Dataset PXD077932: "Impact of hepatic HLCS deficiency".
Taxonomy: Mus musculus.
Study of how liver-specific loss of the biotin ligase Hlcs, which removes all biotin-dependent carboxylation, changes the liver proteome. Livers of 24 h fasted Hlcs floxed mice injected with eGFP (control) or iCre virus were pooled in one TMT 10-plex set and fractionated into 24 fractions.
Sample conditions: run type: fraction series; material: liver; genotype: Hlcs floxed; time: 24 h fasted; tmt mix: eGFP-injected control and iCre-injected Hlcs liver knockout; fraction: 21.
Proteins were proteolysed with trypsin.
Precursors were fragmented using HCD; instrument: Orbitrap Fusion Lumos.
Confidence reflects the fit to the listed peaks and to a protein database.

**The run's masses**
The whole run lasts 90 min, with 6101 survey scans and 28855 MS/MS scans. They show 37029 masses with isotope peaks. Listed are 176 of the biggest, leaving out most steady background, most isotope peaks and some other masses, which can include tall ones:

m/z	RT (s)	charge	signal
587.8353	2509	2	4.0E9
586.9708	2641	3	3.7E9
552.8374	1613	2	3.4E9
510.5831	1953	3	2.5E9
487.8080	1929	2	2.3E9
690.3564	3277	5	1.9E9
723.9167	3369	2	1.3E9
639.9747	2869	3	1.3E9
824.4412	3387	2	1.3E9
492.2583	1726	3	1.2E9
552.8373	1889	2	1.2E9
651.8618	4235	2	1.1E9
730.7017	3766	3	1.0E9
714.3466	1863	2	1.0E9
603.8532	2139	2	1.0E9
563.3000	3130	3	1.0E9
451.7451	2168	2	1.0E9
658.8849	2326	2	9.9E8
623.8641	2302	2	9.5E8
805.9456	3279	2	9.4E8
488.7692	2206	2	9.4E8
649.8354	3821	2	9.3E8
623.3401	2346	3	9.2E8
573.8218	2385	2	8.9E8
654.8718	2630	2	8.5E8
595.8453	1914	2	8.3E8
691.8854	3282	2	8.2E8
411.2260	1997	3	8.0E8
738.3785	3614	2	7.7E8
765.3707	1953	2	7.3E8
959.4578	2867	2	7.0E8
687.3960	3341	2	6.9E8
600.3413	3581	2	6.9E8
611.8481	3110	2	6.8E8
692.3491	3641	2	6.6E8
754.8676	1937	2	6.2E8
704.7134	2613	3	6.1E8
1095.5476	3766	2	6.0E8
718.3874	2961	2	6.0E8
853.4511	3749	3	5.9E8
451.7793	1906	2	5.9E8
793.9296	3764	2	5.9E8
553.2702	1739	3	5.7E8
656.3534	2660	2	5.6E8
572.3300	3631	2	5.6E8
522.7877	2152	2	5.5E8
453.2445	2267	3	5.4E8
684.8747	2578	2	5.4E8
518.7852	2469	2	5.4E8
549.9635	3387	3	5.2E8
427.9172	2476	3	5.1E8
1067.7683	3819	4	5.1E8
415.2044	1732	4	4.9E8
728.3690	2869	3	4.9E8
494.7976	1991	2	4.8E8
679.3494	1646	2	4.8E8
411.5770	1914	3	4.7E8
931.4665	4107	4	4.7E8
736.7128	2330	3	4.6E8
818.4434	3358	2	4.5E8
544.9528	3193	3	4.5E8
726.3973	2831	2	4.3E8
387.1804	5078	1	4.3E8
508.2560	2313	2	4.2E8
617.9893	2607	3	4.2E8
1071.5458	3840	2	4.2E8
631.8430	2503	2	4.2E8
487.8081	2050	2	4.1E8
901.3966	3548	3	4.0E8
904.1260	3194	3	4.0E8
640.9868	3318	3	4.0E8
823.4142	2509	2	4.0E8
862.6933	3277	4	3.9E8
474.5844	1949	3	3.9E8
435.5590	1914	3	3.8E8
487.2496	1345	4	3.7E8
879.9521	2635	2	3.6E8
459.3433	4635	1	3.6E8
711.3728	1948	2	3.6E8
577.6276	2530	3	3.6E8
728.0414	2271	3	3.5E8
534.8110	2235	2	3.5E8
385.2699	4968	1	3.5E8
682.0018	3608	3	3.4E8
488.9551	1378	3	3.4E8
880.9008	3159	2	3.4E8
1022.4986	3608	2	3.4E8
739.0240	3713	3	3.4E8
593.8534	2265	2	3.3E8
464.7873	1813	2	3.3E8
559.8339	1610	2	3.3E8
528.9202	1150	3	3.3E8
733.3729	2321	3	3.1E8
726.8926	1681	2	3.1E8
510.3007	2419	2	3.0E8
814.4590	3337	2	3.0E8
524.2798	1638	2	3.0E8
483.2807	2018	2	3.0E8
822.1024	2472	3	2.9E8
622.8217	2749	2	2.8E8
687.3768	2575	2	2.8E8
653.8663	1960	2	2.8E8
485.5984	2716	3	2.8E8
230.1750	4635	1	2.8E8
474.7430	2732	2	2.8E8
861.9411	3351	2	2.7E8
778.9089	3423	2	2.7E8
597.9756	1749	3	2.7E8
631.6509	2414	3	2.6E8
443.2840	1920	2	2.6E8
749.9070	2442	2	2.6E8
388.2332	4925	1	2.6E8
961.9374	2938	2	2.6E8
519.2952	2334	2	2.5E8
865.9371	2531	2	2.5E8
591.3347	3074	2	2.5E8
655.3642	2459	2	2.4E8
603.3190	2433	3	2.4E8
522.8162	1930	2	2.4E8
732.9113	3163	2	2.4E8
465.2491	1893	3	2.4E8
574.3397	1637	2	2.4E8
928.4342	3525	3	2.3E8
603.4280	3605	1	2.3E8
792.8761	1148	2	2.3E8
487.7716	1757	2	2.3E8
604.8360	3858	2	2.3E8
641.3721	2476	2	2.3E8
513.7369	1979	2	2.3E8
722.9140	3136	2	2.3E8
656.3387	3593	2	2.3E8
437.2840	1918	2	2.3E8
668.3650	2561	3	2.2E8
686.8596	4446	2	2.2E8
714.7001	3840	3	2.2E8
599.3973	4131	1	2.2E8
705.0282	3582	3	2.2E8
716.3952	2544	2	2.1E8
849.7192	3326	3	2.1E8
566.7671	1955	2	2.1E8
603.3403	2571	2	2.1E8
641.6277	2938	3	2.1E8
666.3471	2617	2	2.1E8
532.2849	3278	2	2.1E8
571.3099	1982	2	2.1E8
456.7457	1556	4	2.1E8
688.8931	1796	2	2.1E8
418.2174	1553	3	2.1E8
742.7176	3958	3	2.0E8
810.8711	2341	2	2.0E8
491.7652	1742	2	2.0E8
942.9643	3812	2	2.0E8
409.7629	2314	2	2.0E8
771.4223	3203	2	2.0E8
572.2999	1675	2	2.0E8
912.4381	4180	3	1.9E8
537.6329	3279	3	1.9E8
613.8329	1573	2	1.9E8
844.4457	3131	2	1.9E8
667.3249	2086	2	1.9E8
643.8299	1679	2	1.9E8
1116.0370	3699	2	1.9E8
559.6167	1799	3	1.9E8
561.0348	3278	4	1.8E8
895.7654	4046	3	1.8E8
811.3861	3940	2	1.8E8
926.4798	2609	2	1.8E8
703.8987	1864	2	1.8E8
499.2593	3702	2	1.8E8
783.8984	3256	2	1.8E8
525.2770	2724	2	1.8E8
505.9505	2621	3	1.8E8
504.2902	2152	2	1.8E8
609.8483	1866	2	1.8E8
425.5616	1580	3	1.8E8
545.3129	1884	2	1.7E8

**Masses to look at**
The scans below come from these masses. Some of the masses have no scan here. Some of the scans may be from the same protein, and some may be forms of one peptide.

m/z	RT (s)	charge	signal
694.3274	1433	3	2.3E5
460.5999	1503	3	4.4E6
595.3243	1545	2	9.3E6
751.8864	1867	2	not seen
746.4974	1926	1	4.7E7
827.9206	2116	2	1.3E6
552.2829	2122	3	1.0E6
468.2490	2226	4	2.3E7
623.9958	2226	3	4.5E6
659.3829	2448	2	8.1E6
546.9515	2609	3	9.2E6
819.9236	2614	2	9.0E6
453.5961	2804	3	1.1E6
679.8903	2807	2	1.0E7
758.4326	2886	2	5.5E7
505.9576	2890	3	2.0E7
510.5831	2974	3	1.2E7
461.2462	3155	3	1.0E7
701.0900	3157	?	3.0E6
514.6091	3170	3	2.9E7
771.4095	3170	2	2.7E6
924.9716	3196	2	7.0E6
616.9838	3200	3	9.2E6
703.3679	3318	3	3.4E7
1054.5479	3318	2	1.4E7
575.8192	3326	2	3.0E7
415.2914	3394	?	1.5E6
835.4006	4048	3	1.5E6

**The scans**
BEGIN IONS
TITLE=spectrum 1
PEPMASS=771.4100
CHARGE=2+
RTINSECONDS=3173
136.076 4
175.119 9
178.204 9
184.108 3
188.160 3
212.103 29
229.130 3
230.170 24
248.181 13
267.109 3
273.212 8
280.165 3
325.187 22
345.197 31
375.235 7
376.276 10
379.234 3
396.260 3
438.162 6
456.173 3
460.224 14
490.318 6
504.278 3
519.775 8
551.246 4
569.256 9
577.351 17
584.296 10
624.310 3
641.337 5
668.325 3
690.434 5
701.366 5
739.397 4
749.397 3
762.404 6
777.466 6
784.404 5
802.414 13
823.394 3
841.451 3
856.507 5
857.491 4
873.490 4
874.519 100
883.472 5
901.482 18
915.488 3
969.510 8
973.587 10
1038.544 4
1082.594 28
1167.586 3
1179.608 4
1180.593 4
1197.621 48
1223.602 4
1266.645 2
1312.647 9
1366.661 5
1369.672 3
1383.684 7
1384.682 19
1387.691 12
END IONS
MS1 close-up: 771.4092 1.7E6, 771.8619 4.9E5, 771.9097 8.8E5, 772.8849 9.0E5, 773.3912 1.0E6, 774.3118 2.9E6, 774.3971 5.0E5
Fragment annotation: 175.119 y1+, 230.170 intact tag, 345.197 b1+, 375.235 y3+, 460.224 b2+, 504.278 y4+, 519.775 b8++, 584.296 b9++, 624.310 y5-NH3+, 641.337 y5+, 701.366 b5+, 762.404 prec-H2O++, 784.404 b6-H2O+, 802.414 b6+, 841.451 y7+, 873.490 a7+, 883.472 b7-H2O+, 901.482 b7+, 969.510 y9+, 1038.544 b8+, 1082.594 y10+, 1167.586 b9+, 1179.608 y11-H2O+, 1180.593 y11-NH3+, 1197.621 y11+
Top candidate: (+229.16)-N(+0.98)DIGATVHELSR [confident, 99%]

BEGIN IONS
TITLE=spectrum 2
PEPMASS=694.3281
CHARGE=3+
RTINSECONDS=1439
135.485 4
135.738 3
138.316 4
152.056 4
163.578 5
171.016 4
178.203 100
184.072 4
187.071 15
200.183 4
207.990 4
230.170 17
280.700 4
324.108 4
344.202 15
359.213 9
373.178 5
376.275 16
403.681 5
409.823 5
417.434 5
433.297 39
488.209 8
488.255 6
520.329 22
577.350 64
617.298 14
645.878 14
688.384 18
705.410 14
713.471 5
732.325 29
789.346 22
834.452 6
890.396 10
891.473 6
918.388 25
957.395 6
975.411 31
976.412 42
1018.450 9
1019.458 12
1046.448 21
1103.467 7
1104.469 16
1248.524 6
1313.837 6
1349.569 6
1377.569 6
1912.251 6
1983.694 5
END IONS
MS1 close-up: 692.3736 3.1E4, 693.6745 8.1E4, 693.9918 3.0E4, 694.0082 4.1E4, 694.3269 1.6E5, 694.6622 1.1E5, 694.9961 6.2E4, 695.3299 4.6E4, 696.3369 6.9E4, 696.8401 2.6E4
Fragment annotation: 187.071 int. GE, 230.170 intact tag, 344.202 y5-H2O++, 359.213 b1+, 376.275 y1+, 433.297 y2+, 488.255 b2+, 520.329 y3+, 577.350 y4+, 617.298 b3+, 688.384 y5-NH3+, 705.410 y5+, 732.325 b4+, 789.346 b5+, 834.452 y6+, 890.396 a6+, 891.473 y7+, 918.388 b6+, 957.395 b7-H2O+, 975.411 b7+, 1018.450 a8+, 1019.458 a8+ isotope, 1046.448 b8+, 1103.467 b9+
Top candidate: (+229.16)-EEEDGEGAGSGEQGSGK(+229.16) [confident, 99%]

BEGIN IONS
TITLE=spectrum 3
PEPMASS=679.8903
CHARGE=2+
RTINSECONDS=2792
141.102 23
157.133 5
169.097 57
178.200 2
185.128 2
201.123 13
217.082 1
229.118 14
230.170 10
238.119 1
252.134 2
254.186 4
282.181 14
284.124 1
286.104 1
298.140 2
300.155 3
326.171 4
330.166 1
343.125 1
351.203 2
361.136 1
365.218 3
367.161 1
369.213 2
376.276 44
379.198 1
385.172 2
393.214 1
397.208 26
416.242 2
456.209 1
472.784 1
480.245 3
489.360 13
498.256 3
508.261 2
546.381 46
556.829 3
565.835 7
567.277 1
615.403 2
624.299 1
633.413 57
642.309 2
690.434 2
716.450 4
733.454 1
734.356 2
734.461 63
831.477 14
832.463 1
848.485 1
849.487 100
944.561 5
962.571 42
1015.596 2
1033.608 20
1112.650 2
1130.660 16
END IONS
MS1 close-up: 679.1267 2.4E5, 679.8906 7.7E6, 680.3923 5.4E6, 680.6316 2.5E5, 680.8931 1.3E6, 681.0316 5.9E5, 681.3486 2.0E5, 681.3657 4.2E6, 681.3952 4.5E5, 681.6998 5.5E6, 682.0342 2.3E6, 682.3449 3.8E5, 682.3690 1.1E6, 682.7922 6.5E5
Fragment annotation: 141.102 int. PA-CO, 157.133 int. AI-CO, 169.097 int. PA, 185.128 int. AI, 201.123 a2+, 217.082 int. DT, 229.118 b2+, 230.170 intact tag, 282.181 int. PAI, 298.140 int. EPA, 300.155 int. AID, 326.171 b3+, 330.166 int. IDT, 361.136 int. DTSG, 369.213 a4+, 376.276 y1+, 379.198 b4-H2O+, 397.208 b4+, 416.242 y6-H2O++, 472.784 y7-H2O++, 489.360 y2+, 498.256 int. PAIDT, 546.381 y3+, 556.829 y9-H2O++, 565.835 y9++, 615.403 y4-H2O+, 633.413 y4+, 716.450 y5-H2O+, 734.461 y5+, 831.477 y6-H2O+, 832.463 y6-NH3+, 849.487 y6+, 944.561 y7-H2O+, 962.571 y7+, 1015.596 y8-H2O+, 1033.608 y8+, 1112.650 y9-H2O+, 1130.660 y9+
Top candidate: VEPAIDTSGIK(+229.16) [confident, 99%]

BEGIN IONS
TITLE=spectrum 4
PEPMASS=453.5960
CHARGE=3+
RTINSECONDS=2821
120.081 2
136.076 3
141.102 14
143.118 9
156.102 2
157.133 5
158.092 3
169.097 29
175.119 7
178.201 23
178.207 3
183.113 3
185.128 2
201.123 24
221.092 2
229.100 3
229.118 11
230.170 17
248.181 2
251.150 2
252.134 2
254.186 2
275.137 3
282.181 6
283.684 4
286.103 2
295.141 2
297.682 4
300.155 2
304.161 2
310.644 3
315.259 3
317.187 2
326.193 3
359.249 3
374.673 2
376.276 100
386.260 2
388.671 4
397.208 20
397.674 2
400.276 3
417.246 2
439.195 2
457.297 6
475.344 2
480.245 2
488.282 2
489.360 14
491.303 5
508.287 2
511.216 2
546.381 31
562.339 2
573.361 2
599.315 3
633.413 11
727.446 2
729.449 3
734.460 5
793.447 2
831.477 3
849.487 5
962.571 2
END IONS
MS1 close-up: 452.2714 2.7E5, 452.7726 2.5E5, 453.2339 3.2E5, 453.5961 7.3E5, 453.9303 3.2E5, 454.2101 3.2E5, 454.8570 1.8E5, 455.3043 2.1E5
Same neutral mass as scan 3, at another charge and at about the same time. Shared peaks include that scan's b4+, y1+, y2+, y3+, y4+, y5+, y6+ and y7+.
Fragment annotation: 141.102 int. PA-CO, 157.133 int. AI-CO, 169.097 int. PA, 185.128 int. AI, 201.123 a2+, 229.118 b2+, 230.170 intact tag, 282.181 int. PAI, 300.155 int. AID, 359.249 y1-NH3+, 376.276 y1+, 397.208 b4+, 489.360 y2+, 546.381 y3+, 633.413 y4+, 734.460 y5+, 831.477 y6-H2O+, 849.487 y6+, 962.571 y7+
Top candidate: VEPAIDTSGIK(+229.16) [confident, 99%]

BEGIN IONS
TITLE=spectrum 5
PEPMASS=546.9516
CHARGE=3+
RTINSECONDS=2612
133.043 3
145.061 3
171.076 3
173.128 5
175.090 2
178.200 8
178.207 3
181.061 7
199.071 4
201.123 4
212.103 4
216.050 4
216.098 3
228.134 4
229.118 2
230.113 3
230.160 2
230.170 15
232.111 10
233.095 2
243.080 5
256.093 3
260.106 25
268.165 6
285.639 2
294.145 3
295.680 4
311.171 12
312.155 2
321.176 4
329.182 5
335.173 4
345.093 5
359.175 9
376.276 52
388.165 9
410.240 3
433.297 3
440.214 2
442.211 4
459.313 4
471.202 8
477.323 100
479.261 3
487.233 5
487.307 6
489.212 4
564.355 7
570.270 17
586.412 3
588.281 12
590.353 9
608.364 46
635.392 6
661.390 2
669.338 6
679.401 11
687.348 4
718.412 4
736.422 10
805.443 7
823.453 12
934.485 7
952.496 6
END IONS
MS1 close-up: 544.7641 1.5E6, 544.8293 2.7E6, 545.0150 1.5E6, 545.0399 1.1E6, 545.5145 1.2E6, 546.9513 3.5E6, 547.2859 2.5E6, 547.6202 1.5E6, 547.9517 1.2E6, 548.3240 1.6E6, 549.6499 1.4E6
Fragment annotation: 133.043 C(cam) immonium, 145.061 int. SG, 173.128 int. TV-CO, 201.123 int. TV, 212.103 int. QT-H2O, 216.098 int. SGA, 228.134 int. VQ, 229.118 int. VE, 230.113 int. QT, 230.160 y2-H2O++, 230.170 intact tag, 232.111 a2+, 233.095 int. MT, 260.106 b2+, 295.680 y3-H2O++, 311.171 int. VQT-H2O, 329.182 int. VQT, 359.175 b3+, 376.276 y1+, 388.165 int. C(+57.02)VQ, 459.313 y2-H2O+, 477.323 y2+, 487.233 b4+, 489.212 int. C(+57.02)VQT, 570.270 b5-H2O+, 588.281 b5+, 590.353 y3-H2O+, 608.364 y3+, 661.390 y4-H2O+, 669.338 b6-H2O+, 679.401 y4+, 687.348 b6+, 718.412 y5-H2O+, 736.422 y5+, 805.443 y6-H2O+, 823.453 y6+, 934.485 y7-H2O+, 952.496 y7+
Top candidate: VC(+57.02)VQTVESGAMTK(+229.16) [confident, 99%]

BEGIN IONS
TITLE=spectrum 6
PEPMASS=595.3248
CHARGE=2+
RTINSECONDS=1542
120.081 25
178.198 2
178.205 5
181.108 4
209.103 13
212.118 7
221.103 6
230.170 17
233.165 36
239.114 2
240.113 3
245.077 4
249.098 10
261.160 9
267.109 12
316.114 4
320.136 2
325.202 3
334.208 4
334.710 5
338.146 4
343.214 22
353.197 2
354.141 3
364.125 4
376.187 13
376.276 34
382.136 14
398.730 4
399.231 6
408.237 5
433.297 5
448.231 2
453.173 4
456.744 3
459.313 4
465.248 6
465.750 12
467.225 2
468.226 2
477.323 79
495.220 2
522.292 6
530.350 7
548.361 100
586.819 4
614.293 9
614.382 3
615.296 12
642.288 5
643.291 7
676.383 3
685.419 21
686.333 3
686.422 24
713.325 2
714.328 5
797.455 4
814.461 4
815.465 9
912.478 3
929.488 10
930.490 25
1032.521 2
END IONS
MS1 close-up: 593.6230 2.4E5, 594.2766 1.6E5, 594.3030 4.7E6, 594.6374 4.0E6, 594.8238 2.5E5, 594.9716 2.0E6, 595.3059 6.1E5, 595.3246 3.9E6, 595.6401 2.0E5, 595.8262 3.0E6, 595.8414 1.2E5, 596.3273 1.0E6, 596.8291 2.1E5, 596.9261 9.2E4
Fragment annotation: 120.081 F immonium, 181.108 int. HA-CO, 209.103 int. HA, 230.170 intact tag, 233.165 a2+, 239.114 int. EH-CO, 245.077 int. DE, 249.098 int. EH-H2O, 261.160 b2+, 267.109 int. EH, 320.136 int. EHA-H2O, 334.208 y4-H2O++, 338.146 int. EHA, 343.214 y4++, 364.125 int. DEH-H2O, 376.187 b3+, 376.276 y1+, 382.136 int. DEH, 398.730 y5-H2O++, 453.173 int. DEHA, 459.313 y2-H2O+, 465.248 y6++, 477.323 y2+, 495.220 int. IDEH, 530.350 y3-H2O+, 548.361 y3+, 614.293 a5+, 642.288 b5+, 685.419 y4+, 713.325 b6+, 814.461 y5+, 929.488 y6+
Top candidate: FIDEHATK(+229.16) [confident, 99%]

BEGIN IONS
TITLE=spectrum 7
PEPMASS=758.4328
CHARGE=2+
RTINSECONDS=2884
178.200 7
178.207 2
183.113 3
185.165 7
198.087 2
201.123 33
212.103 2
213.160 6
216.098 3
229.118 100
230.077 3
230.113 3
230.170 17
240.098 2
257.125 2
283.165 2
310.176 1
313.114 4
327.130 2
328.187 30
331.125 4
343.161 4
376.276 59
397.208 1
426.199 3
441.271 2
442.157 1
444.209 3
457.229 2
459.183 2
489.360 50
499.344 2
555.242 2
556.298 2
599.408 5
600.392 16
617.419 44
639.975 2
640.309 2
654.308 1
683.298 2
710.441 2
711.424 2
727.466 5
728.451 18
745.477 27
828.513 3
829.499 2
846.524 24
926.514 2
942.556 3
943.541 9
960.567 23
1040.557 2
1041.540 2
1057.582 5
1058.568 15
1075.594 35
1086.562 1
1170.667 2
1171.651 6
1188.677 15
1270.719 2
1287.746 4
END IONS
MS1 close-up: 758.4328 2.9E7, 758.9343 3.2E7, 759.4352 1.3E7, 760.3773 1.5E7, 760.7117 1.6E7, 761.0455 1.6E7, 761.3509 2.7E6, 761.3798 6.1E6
Fragment annotation: 185.165 int. VL-CO, 198.087 int. NT-H2O, 201.123 a2+, 212.103 int. TQ-H2O, 213.160 int. VL, 216.098 int. NT, 229.118 b2+, 230.077 int. DN, 230.113 int. TQ, 230.170 intact tag, 257.125 int. QQ, 310.176 b3-H2O+, 313.114 int. DNT-H2O, 328.187 b3+, 331.125 int. DNT, 343.161 int. LDN, 376.276 y1+, 441.271 b4+, 444.209 int. LDNT, 457.229 int. EVLD, 459.183 int. DNTQ, 489.360 y2+, 556.298 b5+, 599.408 y3-H2O+, 600.392 y3-NH3+, 617.419 y3+, 727.466 y4-H2O+, 728.451 y4-NH3+, 745.477 y4+, 828.513 y5-H2O+, 829.499 y5-NH3+, 846.524 y5+, 942.556 y6-H2O+, 943.541 y6-NH3+, 960.567 y6+, 1057.582 y7-H2O+, 1058.568 y7-NH3+, 1075.594 y7+, 1170.667 y8-H2O+, 1171.651 y8-NH3+, 1188.677 y8+, 1270.719 y9-NH3+, 1287.746 y9+
Top candidate: VEVLDNTQQLK(+229.16) [confident, 99%]

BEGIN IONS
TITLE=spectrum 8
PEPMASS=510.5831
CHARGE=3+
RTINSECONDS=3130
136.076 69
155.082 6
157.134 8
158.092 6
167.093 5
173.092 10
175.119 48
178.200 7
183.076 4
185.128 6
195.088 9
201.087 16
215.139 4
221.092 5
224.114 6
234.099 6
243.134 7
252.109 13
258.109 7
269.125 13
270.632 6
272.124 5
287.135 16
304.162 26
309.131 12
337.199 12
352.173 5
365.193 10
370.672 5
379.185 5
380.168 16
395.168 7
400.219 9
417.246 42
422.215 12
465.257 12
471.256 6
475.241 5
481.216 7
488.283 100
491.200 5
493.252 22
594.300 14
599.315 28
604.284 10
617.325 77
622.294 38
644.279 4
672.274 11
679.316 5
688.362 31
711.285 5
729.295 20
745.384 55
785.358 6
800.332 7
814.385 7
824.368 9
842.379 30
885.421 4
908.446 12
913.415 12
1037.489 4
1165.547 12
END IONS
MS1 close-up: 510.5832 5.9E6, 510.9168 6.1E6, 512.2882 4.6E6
Fragment annotation: no ion series assigned
Top candidate: no confident match

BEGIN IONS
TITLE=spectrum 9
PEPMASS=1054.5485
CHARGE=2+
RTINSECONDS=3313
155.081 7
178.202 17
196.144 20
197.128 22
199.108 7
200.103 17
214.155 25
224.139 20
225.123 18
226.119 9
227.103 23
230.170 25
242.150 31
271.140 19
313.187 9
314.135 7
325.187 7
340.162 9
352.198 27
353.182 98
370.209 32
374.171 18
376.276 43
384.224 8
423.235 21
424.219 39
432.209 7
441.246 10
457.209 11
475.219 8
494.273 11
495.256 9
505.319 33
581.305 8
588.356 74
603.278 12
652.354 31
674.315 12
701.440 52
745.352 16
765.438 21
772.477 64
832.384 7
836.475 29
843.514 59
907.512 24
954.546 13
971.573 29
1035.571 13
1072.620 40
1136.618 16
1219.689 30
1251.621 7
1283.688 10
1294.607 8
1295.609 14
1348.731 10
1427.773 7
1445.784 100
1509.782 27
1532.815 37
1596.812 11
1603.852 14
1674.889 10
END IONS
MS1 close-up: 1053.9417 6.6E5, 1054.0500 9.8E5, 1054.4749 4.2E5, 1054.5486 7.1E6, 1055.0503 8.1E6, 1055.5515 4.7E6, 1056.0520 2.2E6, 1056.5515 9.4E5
Fragment annotation: 199.108 int. PE-CO, 200.103 int. QA, 214.155 a2+, 224.139 b2-H2O+, 225.123 b2-NH3+, 227.103 int. PE, 230.170 intact tag, 242.150 b2+, 271.140 int. QAA, 313.187 int. LQA, 314.135 int. SPE, 352.198 b3-H2O+, 353.182 b3-NH3+, 370.209 b3+, 374.171 int. PEF, 376.276 y1+, 384.224 int. LQAA, 423.235 b4-H2O+, 424.219 b4-NH3+, 441.246 b4+, 475.219 int. PEFT, 494.273 b5-H2O+, 495.256 b5-NH3+, 505.319 y2+, 581.305 b6-H2O+, 588.356 y3-CH4SO+, 603.278 int. PEFTQ, 652.354 y3+, 674.315 int. PEFTQA, 701.440 y4-CH4SO+, 765.438 y4+, 772.477 y5-CH4SO+, 836.475 y5+, 843.514 y6-CH4SO+, 907.512 y6+, 971.573 y7-CH4SO+, 1035.571 y7+, 1072.620 y8-CH4SO+, 1136.618 y8+, 1219.689 y9-CH4SO+, 1283.688 y9+, 1348.731 y10-CH4SO+, 1445.784 y11-CH4SO+, 1509.782 y11+, 1532.815 y12-CH4SO+, 1596.812 y12+, 1603.852 y13-CH4SO+, 1674.889 y14-CH4SO+
Top candidate: QLQAASPEFTQAAIM(+15.99)EK(+229.16) [confident, 99%]

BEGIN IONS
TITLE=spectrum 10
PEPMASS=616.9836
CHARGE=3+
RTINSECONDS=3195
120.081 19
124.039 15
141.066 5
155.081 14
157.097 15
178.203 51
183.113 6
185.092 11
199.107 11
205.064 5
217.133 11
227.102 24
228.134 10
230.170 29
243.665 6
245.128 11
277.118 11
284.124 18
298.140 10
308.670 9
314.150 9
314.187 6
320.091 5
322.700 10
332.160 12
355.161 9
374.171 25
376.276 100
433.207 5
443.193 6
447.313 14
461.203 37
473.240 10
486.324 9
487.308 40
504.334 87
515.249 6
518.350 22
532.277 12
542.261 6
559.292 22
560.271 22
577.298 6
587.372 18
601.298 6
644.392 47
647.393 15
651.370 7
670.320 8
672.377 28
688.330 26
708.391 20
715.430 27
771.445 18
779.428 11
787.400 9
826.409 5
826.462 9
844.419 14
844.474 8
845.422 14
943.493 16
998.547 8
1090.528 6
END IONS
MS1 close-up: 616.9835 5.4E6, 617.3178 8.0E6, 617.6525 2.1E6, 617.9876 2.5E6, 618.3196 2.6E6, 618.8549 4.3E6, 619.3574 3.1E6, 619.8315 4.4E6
Fragment annotation: 120.081 F immonium, 155.081 int. GP, 157.097 a2+, 185.092 b2+, 199.107 int. PE-CO, 205.064 int. GM(+15.99), 217.133 int. PF-CO, 227.102 int. PE, 228.134 int. VQ, 230.170 intact tag, 245.128 int. PF, 277.118 int. FE, 284.124 int. GPE, 298.140 int. PEA, 314.150 b3-H2O+, 332.160 b3+, 355.161 int. GPEA, 374.171 int. PFE, 376.276 y1+, 433.207 a4+, 443.193 b4-H2O+, 461.203 b4+, 473.240 int. PFEV, 486.324 y2-H2O+, 487.308 y2-NH3+, 504.334 y2+, 532.277 a5+, 542.261 b5-H2O+, 560.271 b5+, 587.372 y3-CH4SO+, 601.298 int. PFEVQ, 644.392 y4-CH4SO+, 651.370 y3+, 670.320 b6-H2O+, 688.330 b6+, 708.391 y4+, 715.430 y5-CH4SO+, 779.428 y5+, 787.400 b7+, 826.409 b8-H2O+, 844.419 b8+, 844.474 y6-CH4SO+, 845.422 b8+ isotope, 998.547 y8-CH4SO+
Top candidate: SPFEVQVGPEAGM(+15.99)QK(+229.16) [confident, 99%]

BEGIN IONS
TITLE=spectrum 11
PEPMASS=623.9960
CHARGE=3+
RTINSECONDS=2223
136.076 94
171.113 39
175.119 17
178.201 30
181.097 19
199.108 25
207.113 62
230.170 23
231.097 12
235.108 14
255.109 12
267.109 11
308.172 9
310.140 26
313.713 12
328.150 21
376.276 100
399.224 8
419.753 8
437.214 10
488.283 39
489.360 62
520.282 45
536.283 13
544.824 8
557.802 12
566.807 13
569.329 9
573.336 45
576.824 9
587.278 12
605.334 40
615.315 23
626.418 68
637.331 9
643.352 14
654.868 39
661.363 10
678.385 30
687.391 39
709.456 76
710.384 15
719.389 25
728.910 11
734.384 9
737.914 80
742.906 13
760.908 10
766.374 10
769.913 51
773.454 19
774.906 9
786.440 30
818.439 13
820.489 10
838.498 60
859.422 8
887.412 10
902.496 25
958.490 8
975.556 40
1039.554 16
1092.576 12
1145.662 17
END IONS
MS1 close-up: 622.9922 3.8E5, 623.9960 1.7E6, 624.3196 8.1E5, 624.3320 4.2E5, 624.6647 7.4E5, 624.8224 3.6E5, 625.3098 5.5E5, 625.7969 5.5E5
Fragment annotation: 136.076 Y immonium, 171.113 int. GL, 181.097 int. PT-H2O, 199.108 int. PT, 207.113 a2+, 230.170 intact tag, 231.097 int. TE, 235.108 b2+, 267.109 int. HE, 308.172 int. GLH, 310.140 int. PTE-H2O, 313.713 y3++, 328.150 int. PTE, 376.276 y1+, 399.224 int. EVGL, 437.214 int. GLHE, 488.283 y6-CH4SO++, 489.360 y2+, 520.282 y6++, 544.824 y7-CH4SO++, 573.336 y8-CH4SO++, 576.824 y7++, 605.334 y8++, 626.418 y3+, 654.868 y9++, 687.391 y10-CH4SO++, 709.456 y4-CH4SO+, 710.384 y10-H2O++, 719.389 y10++, 737.914 y11-CH4SO++, 760.908 y11-H2O++, 769.913 y11++, 773.454 y4+, 786.440 y12-CH4SO++, 818.439 y12++, 838.498 y5-CH4SO+, 902.496 y5+, 975.556 y6-CH4SO+, 1039.554 y6+, 1145.662 y8-CH4SO+
Top candidate: YAPTEVGLHEM(+15.99)HIK(+229.16) [confident, 99%]

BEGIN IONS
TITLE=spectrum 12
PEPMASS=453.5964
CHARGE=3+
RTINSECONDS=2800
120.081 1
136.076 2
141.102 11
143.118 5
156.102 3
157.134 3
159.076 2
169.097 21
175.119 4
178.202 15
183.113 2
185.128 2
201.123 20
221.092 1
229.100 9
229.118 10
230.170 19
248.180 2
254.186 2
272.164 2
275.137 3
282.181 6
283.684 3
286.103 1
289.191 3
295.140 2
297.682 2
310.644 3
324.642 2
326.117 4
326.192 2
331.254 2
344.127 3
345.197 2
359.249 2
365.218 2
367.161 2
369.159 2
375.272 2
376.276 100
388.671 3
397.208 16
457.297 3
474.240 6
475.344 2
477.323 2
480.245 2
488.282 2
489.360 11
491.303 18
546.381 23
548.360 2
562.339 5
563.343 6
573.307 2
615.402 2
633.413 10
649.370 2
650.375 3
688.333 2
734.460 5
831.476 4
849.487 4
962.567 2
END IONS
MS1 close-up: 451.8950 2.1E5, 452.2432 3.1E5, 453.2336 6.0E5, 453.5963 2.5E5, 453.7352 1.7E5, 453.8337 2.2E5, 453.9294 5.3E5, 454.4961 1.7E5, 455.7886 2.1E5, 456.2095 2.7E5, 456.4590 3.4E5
Same precursor as scan 4 and at about the same time. Shared peaks include that scan's b4+, y1+, y2+, y3+, y4+, y5+, y6+ and y7+.
Fragment annotation: 141.102 int. PA-CO, 157.134 int. AI-CO, 169.097 int. PA, 185.128 int. AI, 201.123 a2+, 229.118 b2+, 230.170 intact tag, 282.181 int. PAI, 359.249 y1-NH3+, 376.276 y1+, 397.208 b4+, 489.360 y2+, 546.381 y3+, 615.402 y4-H2O+, 633.413 y4+, 734.460 y5+, 831.476 y6-H2O+, 849.487 y6+, 962.567 y7+
Top candidate: VEPAIDTSGIK(+229.16) [confident, 99%]

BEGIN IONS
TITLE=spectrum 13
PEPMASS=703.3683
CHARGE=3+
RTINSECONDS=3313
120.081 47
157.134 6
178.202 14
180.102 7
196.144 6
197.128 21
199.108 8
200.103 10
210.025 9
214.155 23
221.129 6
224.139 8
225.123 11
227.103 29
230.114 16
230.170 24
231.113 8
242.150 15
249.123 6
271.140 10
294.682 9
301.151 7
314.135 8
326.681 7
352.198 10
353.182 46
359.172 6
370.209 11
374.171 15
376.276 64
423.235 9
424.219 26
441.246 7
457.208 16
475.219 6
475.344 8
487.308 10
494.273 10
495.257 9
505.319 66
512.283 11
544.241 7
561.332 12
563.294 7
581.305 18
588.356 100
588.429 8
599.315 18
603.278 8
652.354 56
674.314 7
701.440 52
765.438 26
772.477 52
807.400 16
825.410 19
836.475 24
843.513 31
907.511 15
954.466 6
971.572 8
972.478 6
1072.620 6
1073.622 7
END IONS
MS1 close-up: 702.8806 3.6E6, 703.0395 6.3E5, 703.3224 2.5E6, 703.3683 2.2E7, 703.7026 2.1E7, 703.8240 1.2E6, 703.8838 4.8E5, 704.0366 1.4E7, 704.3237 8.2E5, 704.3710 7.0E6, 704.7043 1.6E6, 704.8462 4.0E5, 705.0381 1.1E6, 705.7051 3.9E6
The same neutral mass as scan 9, at another charge and at about the same time. The peaks in common include that scan's b3+, b4+, y1+, y2+, y3+, y4+, y5+ and y6+.
Fragment annotation: 120.081 F immonium, 199.108 int. PE-CO, 200.103 int. QA, 214.155 a2+, 221.129 int. FT-CO, 224.139 b2-H2O+, 225.123 b2-NH3+, 227.103 int. PE, 230.114 int. TQ, 230.170 intact tag, 231.113 int. FT-H2O, 242.150 b2+, 249.123 int. FT, 271.140 int. QAA, 294.682 y3-CH4SO++, 301.151 int. TQA, 314.135 int. SPE, 326.681 y3++, 352.198 b3-H2O+, 353.182 b3-NH3+, 370.209 b3+, 374.171 int. PEF, 376.276 y1+, 423.235 b4-H2O+, 424.219 b4-NH3+, 441.246 b4+, 475.219 int. PEFT, 487.308 y2-H2O+, 494.273 b5-H2O+, 495.257 b5-NH3+, 505.319 y2+, 512.283 b5+, 581.305 b6-H2O+, 588.356 y3-CH4SO+, 599.315 b6+, 603.278 int. PEFTQ, 652.354 y3+, 674.314 int. PEFTQA, 701.440 y4-CH4SO+, 765.438 y4+, 772.477 y5-CH4SO+, 807.400 b8-H2O+, 825.410 b8+, 836.475 y5+, 843.513 y6-CH4SO+, 907.511 y6+, 954.466 b9-H2O+, 971.572 y7-CH4SO+, 972.478 b9+, 1072.620 y8-CH4SO+, 1073.622 y8-CH4SO+ isotope
Top candidate: QLQAASPEFTQAAIM(+15.99)EK(+229.16) [confident, 99%]

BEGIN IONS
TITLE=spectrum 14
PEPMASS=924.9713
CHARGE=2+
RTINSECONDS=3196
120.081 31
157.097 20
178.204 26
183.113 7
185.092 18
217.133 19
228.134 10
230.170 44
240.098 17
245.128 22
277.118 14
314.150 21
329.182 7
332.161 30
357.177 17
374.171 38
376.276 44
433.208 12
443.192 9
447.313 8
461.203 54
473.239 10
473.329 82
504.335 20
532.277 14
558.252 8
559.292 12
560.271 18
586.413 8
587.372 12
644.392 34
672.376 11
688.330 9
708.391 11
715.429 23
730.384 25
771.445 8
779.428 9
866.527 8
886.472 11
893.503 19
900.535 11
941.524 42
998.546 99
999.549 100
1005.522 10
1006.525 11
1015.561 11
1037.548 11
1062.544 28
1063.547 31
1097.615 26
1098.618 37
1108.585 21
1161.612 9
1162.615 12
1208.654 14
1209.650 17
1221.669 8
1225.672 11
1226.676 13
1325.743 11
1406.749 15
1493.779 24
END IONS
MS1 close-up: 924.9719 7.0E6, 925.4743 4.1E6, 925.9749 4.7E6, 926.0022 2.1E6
Same neutral mass as scan 10, in a different charge state and at about the same time. The peaks in common include that scan's b3+, b4+, b5+, b6+, y1+, y2+, y4+ and y5+.
Fragment annotation: 120.081 F immonium, 157.097 a2+, 185.092 b2+, 230.170 intact tag, 314.150 b3-H2O+, 332.161 b3+, 357.177 int. EVQ, 374.171 int. PFE, 376.276 y1+, 433.208 a4+, 443.192 b4-H2O+, 461.203 b4+, 473.239 int. PFEV, 504.335 y2+, 532.277 a5+, 560.271 b5+, 587.372 y3-CH4SO+, 644.392 y4-CH4SO+, 688.330 b6+, 708.391 y4+, 715.429 y5-CH4SO+, 779.428 y5+, 941.524 y7-CH4SO+, 998.546 y8-CH4SO+, 999.549 y8-CH4SO+ isotope, 1005.522 y7+, 1006.525 y7+ isotope, 1062.544 y8+, 1063.547 y8+ isotope, 1097.615 y9-CH4SO+, 1161.612 y9+, 1162.615 y9+ isotope, 1225.672 y10-CH4SO+, 1226.676 y10-CH4SO+ isotope
Top candidate: SPFEVQVGPEAGM(+15.99)QK(+229.16) [confident, 99%]

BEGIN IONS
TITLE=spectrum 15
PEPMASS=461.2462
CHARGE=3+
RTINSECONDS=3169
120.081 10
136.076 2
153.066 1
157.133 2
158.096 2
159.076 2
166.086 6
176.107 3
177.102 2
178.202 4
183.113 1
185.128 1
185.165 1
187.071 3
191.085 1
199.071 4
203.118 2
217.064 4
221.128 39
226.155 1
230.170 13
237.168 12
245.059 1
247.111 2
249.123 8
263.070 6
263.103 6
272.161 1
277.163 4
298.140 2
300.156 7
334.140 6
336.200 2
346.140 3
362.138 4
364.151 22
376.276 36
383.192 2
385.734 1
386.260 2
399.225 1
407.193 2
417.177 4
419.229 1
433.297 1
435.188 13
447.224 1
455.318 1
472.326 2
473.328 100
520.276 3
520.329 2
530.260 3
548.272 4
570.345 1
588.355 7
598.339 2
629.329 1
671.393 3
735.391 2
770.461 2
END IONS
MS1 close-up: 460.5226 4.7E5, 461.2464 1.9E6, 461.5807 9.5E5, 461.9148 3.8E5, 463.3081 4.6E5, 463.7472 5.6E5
Fragment annotation: 120.081 F immonium, 157.133 int. AI-CO, 159.076 int. DA-CO, 185.128 int. AI, 187.071 int. DA, 221.128 a2+, 230.170 intact tag, 237.168 y2++, 247.111 int. VM(+15.99), 249.123 b2+, 263.070 int. M(+15.99)D, 263.103 int. FD, 300.156 int. DAI, 334.140 int. FDA, 346.140 b3-H2O+, 362.138 int. VM(+15.99)D, 364.151 b3+, 376.276 y1+, 399.225 int. DAIV, 407.193 a4+, 417.177 b4-H2O+, 435.188 b4+, 447.224 int. FDAI, 455.318 y2-H2O+, 473.328 y2+, 520.276 a5+, 530.260 b5-H2O+, 548.272 b5+, 570.345 y3-H2O+, 588.355 y3+, 629.329 b6-H2O+, 671.393 y4-CH4SO+, 735.391 y4+, 770.461 y5-CH4SO+
Top candidate: TFDAIVM(+15.99)DPK(+229.16) [confident, 99%]

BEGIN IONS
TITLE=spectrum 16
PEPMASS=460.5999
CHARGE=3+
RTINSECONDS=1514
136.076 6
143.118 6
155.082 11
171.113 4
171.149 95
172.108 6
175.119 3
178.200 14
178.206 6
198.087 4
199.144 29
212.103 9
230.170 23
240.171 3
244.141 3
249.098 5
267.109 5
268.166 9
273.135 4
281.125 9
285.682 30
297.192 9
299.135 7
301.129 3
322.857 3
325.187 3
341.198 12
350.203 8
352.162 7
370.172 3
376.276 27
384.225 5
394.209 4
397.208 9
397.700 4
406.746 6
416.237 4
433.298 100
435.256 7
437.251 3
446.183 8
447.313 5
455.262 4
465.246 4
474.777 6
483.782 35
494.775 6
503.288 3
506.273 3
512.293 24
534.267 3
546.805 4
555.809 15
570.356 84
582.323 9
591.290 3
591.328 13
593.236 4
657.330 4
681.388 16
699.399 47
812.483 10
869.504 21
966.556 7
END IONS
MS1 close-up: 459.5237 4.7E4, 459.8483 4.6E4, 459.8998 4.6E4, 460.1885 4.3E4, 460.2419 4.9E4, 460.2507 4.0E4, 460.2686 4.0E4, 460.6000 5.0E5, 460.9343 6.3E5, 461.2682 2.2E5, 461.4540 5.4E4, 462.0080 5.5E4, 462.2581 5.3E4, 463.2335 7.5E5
Fragment annotation: 143.118 int. VA-CO, 155.082 int. GP, 171.113 int. VA, 171.149 a2+, 199.144 b2+, 212.103 int. GPG, 230.170 intact tag, 249.098 int. EH-H2O, 267.109 int. EH, 268.166 int. PGL, 285.682 y3++, 299.135 int. SGPG, 325.187 int. GPGL, 341.198 y4-H2O++, 350.203 y4++, 376.276 y1+, 397.208 int. PGLE, 406.746 y5++, 433.298 y2+, 435.256 y6++, 465.246 b10-H2O++, 474.777 y7-H2O++, 483.782 y7++, 503.288 y8-H2O++, 512.293 y8++, 534.267 int. PGLEH, 546.805 y9-H2O++, 555.809 y9++, 570.356 y3+, 582.323 y10-H2O++, 591.290 int. PGLEHG, 591.328 y10++, 681.388 b8+, 699.399 y4+, 812.483 y5+, 869.504 y6+, 966.556 y7+
Top candidate: VVASGPGLEHGK(+229.16) [confident, 99%]

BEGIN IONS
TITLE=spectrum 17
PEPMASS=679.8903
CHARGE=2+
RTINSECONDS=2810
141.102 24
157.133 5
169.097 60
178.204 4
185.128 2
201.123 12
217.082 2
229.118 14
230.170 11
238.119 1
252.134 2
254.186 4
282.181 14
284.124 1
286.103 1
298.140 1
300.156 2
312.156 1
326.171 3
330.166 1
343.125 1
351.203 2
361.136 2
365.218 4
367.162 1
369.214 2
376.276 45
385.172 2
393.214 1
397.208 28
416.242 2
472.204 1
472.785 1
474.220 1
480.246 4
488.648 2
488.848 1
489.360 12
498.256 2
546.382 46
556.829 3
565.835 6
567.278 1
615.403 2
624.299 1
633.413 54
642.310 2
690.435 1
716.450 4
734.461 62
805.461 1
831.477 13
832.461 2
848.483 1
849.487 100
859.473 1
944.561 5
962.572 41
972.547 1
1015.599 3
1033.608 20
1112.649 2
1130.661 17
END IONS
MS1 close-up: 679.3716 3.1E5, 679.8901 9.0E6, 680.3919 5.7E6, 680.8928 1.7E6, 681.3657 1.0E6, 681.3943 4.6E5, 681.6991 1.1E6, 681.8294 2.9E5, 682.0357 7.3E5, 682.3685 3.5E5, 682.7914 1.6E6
The same precursor as scan 3 and at about the same time. Shared peaks include that scan's y3+, y4+, y5+, y6+, y7+, y8+, y9+ and y9++.
Fragment annotation: 141.102 int. PA-CO, 157.133 int. AI-CO, 169.097 int. PA, 185.128 int. AI, 201.123 a2+, 217.082 int. DT, 229.118 b2+, 230.170 intact tag, 282.181 int. PAI, 298.140 int. EPA, 300.156 int. AID, 312.156 int. IDT-H2O, 326.171 b3+, 330.166 int. IDT, 361.136 int. DTSG, 369.214 a4+, 376.276 y1+, 397.208 b4+, 416.242 y6-H2O++, 472.785 y7-H2O++, 489.360 y2+, 498.256 int. PAIDT, 546.382 y3+, 556.829 y9-H2O++, 565.835 y9++, 615.403 y4-H2O+, 633.413 y4+, 716.450 y5-H2O+, 734.461 y5+, 831.477 y6-H2O+, 832.461 y6-NH3+, 849.487 y6+, 944.561 y7-H2O+, 962.572 y7+, 1015.599 y8-H2O+, 1033.608 y8+, 1112.649 y9-H2O+, 1130.661 y9+
Top candidate: VEPAIDTSGIK(+229.16) [confident, 99%]

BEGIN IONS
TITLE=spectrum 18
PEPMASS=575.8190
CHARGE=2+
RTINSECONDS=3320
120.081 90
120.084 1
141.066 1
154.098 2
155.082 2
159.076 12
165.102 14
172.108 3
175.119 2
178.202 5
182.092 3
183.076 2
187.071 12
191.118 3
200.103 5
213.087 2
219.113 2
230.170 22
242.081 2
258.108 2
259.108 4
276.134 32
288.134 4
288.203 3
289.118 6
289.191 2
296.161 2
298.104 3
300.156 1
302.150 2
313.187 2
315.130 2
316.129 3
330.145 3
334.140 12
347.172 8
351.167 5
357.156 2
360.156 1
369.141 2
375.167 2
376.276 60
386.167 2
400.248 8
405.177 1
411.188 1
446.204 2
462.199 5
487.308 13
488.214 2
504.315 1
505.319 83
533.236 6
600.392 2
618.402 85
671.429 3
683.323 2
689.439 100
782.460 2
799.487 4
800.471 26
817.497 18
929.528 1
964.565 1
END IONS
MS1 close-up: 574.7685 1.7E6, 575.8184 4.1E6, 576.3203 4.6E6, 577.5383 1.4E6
Fragment annotation: 120.081 F immonium, 159.076 a2+, 172.108 int. QA-CO, 187.071 b2+, 191.118 int. AF-CO, 200.103 int. QA, 219.113 int. AF, 230.170 intact tag, 276.134 int. FQ, 313.187 int. QAL, 316.129 b3-H2O+, 334.140 b3+, 347.172 int. AFQ, 376.276 y1+, 400.248 y5-H2O++, 462.199 b4+, 487.308 y2-H2O+, 505.319 y2+, 533.236 b5+, 600.392 y3-H2O+, 618.402 y3+, 671.429 y4-H2O+, 689.439 y4+, 799.487 y5-H2O+, 800.471 y5-NH3+, 817.497 y5+, 964.565 y6+
Top candidate: DAFQALEK(+229.16) [confident, 99%]

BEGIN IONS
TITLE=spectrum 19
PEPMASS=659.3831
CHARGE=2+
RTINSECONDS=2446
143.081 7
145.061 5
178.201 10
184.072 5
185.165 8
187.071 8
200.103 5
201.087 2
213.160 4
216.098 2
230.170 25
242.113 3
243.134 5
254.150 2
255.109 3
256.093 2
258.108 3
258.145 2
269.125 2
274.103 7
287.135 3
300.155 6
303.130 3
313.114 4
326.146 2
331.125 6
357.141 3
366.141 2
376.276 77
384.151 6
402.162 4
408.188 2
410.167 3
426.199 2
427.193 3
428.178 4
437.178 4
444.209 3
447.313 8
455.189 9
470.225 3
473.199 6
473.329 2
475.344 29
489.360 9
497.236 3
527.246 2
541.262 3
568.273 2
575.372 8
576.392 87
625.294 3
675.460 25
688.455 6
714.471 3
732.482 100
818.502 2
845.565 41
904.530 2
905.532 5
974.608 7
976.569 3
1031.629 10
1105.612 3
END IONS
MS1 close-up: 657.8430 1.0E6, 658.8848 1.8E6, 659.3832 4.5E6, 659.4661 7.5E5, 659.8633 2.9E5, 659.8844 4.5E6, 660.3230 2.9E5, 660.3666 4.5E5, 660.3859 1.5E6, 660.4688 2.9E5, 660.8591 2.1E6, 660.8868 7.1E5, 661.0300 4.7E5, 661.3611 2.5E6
Fragment annotation: 143.081 b2+, 145.061 int. GS, 187.071 int. GE, 200.103 b3+, 216.098 int. AGS, 230.170 intact tag, 243.134 int. EL, 256.093 int. SGE-H2O, 258.145 int. GVT, 269.125 b4-H2O+, 274.103 int. SGE, 287.135 b4+, 300.155 int. GEL, 326.146 b5-H2O+, 331.125 int. GSGE, 376.276 y1+, 455.189 b6-H2O+, 473.199 b6+, 475.344 y2+, 568.273 b7-H2O+, 576.392 y3+, 625.294 b8-H2O+, 675.460 y4+, 714.471 y5-H2O+, 732.482 y5+, 845.565 y6+, 974.608 y7+, 1031.629 y8+
Top candidate: AAGSGELGVTVK(+229.16) [confident, 99%]

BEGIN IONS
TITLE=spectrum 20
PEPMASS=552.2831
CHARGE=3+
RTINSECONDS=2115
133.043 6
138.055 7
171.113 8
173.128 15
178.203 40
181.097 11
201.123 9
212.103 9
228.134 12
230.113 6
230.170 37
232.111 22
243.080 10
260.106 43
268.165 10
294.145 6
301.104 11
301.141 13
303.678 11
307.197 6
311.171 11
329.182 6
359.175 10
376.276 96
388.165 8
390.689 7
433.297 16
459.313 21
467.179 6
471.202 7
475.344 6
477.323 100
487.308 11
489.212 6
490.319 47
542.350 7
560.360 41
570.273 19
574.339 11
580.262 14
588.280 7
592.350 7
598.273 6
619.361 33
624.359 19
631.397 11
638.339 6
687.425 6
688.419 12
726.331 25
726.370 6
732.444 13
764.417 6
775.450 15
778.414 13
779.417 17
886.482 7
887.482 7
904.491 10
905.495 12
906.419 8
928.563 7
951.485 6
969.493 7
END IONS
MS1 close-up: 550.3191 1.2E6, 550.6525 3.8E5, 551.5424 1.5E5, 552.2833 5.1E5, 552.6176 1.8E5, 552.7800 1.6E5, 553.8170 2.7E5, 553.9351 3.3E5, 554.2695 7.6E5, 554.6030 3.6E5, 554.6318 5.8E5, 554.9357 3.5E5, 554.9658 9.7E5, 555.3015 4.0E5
Compared with scan 5, the neutral mass is about 15.99 Da heavier. Recurring here: that scan's b2+, b3+, b5+, y1+ and y2+. Moved by the same mass: scan 5's y3+ to 624.359.
Fragment annotation: 133.043 C(cam) immonium, 230.170 intact tag, 232.111 a2+, 260.106 b2+, 303.678 y3-H2O++, 311.171 int. VQT-H2O, 329.182 int. VQT, 359.175 b3+, 376.276 y1+, 388.165 int. C(+57.02)VQ, 459.313 y2-H2O+, 477.323 y2+, 489.212 int. C(+57.02)VQT, 560.360 y3-CH4SO+, 570.273 b5-H2O+, 588.280 b5+, 624.359 y3+, 631.397 y4-CH4SO+, 688.419 y5-CH4SO+, 775.450 y6-CH4SO+, 904.491 y7-CH4SO+
Top candidate: VC(+57.02)VQTVESGAM(+15.99)TK(+229.16) [confident, 99%]

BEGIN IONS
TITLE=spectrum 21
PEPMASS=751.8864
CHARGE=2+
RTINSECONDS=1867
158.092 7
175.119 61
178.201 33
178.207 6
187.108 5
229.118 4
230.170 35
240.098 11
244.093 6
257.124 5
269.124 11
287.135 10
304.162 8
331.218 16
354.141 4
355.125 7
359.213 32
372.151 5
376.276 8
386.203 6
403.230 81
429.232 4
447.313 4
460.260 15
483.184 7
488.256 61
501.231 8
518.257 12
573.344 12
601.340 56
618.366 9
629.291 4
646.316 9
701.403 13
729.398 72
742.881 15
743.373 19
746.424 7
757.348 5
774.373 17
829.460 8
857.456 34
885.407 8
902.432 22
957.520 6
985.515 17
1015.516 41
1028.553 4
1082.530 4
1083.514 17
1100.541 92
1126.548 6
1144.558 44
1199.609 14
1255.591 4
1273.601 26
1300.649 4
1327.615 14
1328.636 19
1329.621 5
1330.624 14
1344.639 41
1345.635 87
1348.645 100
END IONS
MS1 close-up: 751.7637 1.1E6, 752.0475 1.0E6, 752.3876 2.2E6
Fragment annotation: 158.092 y1-NH3+, 175.119 y1+, 229.118 int. VE, 230.170 intact tag, 244.093 int. QD, 257.124 int. QQ, 287.135 y2-NH3+, 304.162 y2+, 331.218 a1+, 359.213 b1+, 372.151 int. QQD, 386.203 y3-NH3+, 403.230 y3+, 460.260 a2+, 488.256 b2+, 501.231 y4-NH3+, 518.257 y4+, 573.344 a3+, 601.340 b3+, 629.291 y5-NH3+, 646.316 y5+, 701.403 a4+, 729.398 b4+, 742.881 prec-H2O++, 743.373 prec-NH3++, 757.348 y6-NH3+, 774.373 y6+, 829.460 a5+, 857.456 b5+, 885.407 y7-NH3+, 902.432 y7+, 957.520 a6+, 985.515 b6+, 1015.516 y8+, 1082.530 b7-H2O+, 1083.514 b7-NH3+, 1100.541 b7+, 1126.548 y9-H2O+, 1144.558 y9+, 1199.609 b8+
Top candidate: (+229.16)-EELQQQDVER [confident, 99%]

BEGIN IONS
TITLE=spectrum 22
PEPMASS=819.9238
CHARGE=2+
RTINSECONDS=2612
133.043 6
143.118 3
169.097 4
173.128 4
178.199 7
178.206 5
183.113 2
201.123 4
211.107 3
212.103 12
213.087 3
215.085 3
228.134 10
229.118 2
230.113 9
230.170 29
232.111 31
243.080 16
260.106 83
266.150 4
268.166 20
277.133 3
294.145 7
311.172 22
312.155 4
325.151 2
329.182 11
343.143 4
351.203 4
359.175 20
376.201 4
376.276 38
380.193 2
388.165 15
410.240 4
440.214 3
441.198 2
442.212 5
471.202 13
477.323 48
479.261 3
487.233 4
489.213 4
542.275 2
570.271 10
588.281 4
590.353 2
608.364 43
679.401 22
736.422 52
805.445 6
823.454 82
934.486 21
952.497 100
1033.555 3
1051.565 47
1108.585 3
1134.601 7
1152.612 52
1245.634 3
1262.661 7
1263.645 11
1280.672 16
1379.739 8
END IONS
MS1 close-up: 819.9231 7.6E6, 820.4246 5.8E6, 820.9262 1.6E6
Same neutral mass as scan 5, at another charge and at about the same time. Shared peaks include that scan's b5+, y1+, y2+, y3+, y4+, y5+, y6+ and y7+.
Fragment annotation: 133.043 C(cam) immonium, 173.128 int. TV-CO, 183.113 int. TV-H2O, 201.123 int. TV, 211.107 int. VE-H2O, 212.103 int. QT-H2O, 228.134 int. VQ, 229.118 int. VE, 230.113 int. QT, 230.170 intact tag, 232.111 a2+, 260.106 b2+, 311.172 int. VQT-H2O, 329.182 int. VQT, 359.175 b3+, 376.276 y1+, 388.165 int. C(+57.02)VQ, 477.323 y2+, 487.233 b4+, 489.213 int. C(+57.02)VQT, 570.271 b5-H2O+, 588.281 b5+, 590.353 y3-H2O+, 608.364 y3+, 679.401 y4+, 736.422 y5+, 805.445 y6-H2O+, 823.454 y6+, 934.486 y7-H2O+, 952.497 y7+, 1033.555 y8-H2O+, 1051.565 y8+, 1134.601 y9-H2O+, 1152.612 y9+, 1262.661 y10-H2O+, 1263.645 y10-NH3+, 1280.672 y10+, 1379.739 y11+
Top candidate: VC(+57.02)VQTVESGAMTK(+229.16) [confident, 99%]

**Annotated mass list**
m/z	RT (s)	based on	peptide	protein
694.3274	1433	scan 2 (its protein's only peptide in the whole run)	(+229.16)-EEEDGEGAGSGEQGSGK(+229.16)	Esrra (rests on one peptide)
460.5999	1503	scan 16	VVASGPGLEHGK(+229.16)	Flnb
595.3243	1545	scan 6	FIDEHATK(+229.16)	Pdia4
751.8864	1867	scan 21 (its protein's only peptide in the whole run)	(+229.16)-EELQQQDVER	Ctif (rests on one peptide)
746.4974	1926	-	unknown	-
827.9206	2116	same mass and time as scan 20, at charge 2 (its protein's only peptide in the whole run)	VC(+57.02)VQTVESGAM(+15.99)TK(+229.16)	Idh2 (rests on one peptide)
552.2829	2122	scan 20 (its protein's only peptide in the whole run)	VC(+57.02)VQTVESGAM(+15.99)TK(+229.16)	Idh2 (rests on one peptide)
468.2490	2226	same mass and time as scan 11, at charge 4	YAPTEVGLHEM(+15.99)HIK(+229.16)	Flnb
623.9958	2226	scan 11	YAPTEVGLHEM(+15.99)HIK(+229.16)	Flnb
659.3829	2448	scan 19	AAGSGELGVTVK(+229.16)	Flnb
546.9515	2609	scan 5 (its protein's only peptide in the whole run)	VC(+57.02)VQTVESGAMTK(+229.16)	Idh2 (rests on one peptide)
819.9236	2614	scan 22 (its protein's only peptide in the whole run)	VC(+57.02)VQTVESGAMTK(+229.16)	Idh2 (rests on one peptide)
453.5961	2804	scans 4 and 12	VEPAIDTSGIK(+229.16)	Flnb
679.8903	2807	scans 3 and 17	VEPAIDTSGIK(+229.16)	Flnb
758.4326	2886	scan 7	VEVLDNTQQLK(+229.16)	Pah
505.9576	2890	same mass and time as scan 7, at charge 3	VEVLDNTQQLK(+229.16)	Pah
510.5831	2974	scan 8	unknown	-
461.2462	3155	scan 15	TFDAIVM(+15.99)DPK(+229.16)	Pdia4
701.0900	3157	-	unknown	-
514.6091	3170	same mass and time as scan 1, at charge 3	(+229.16)-N(+0.98)DIGATVHELSR	Pah
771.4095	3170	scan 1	(+229.16)-N(+0.98)DIGATVHELSR	Pah
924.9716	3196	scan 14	SPFEVQVGPEAGM(+15.99)QK(+229.16)	Flnb
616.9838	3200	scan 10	SPFEVQVGPEAGM(+15.99)QK(+229.16)	Flnb
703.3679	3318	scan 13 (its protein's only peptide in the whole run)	QLQAASPEFTQAAIM(+15.99)EK(+229.16)	Ddc (rests on one peptide)
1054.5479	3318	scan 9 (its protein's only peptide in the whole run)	QLQAASPEFTQAAIM(+15.99)EK(+229.16)	Ddc (rests on one peptide)
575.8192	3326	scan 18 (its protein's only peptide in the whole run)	DAFQALEK(+229.16)	Twf1 (rests on one peptide)
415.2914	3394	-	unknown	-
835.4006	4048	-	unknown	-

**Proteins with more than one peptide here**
- Scans 1 and 7: 2 peptides of Phenylalanine-4-hydroxylase (Pah, P16331). These scans cover residues 100-111 and 421-431 of its 453 residues.
- Scans 3, 4, 10, 11, 12, 14, 16, 17 and 19: 5 peptides of Filamin-B (Flnb, Q80X90). These scans cover residues 481-492, 537-551, 1136-1147, 1222-1232 and 1788-1801 of its 2602 residues.
- Scans 6 and 15: 2 peptides of Protein disulfide-isomerase A4 (Pdia4, P08003). These scans cover residues 527-536 and 623-630 of its 638 residues.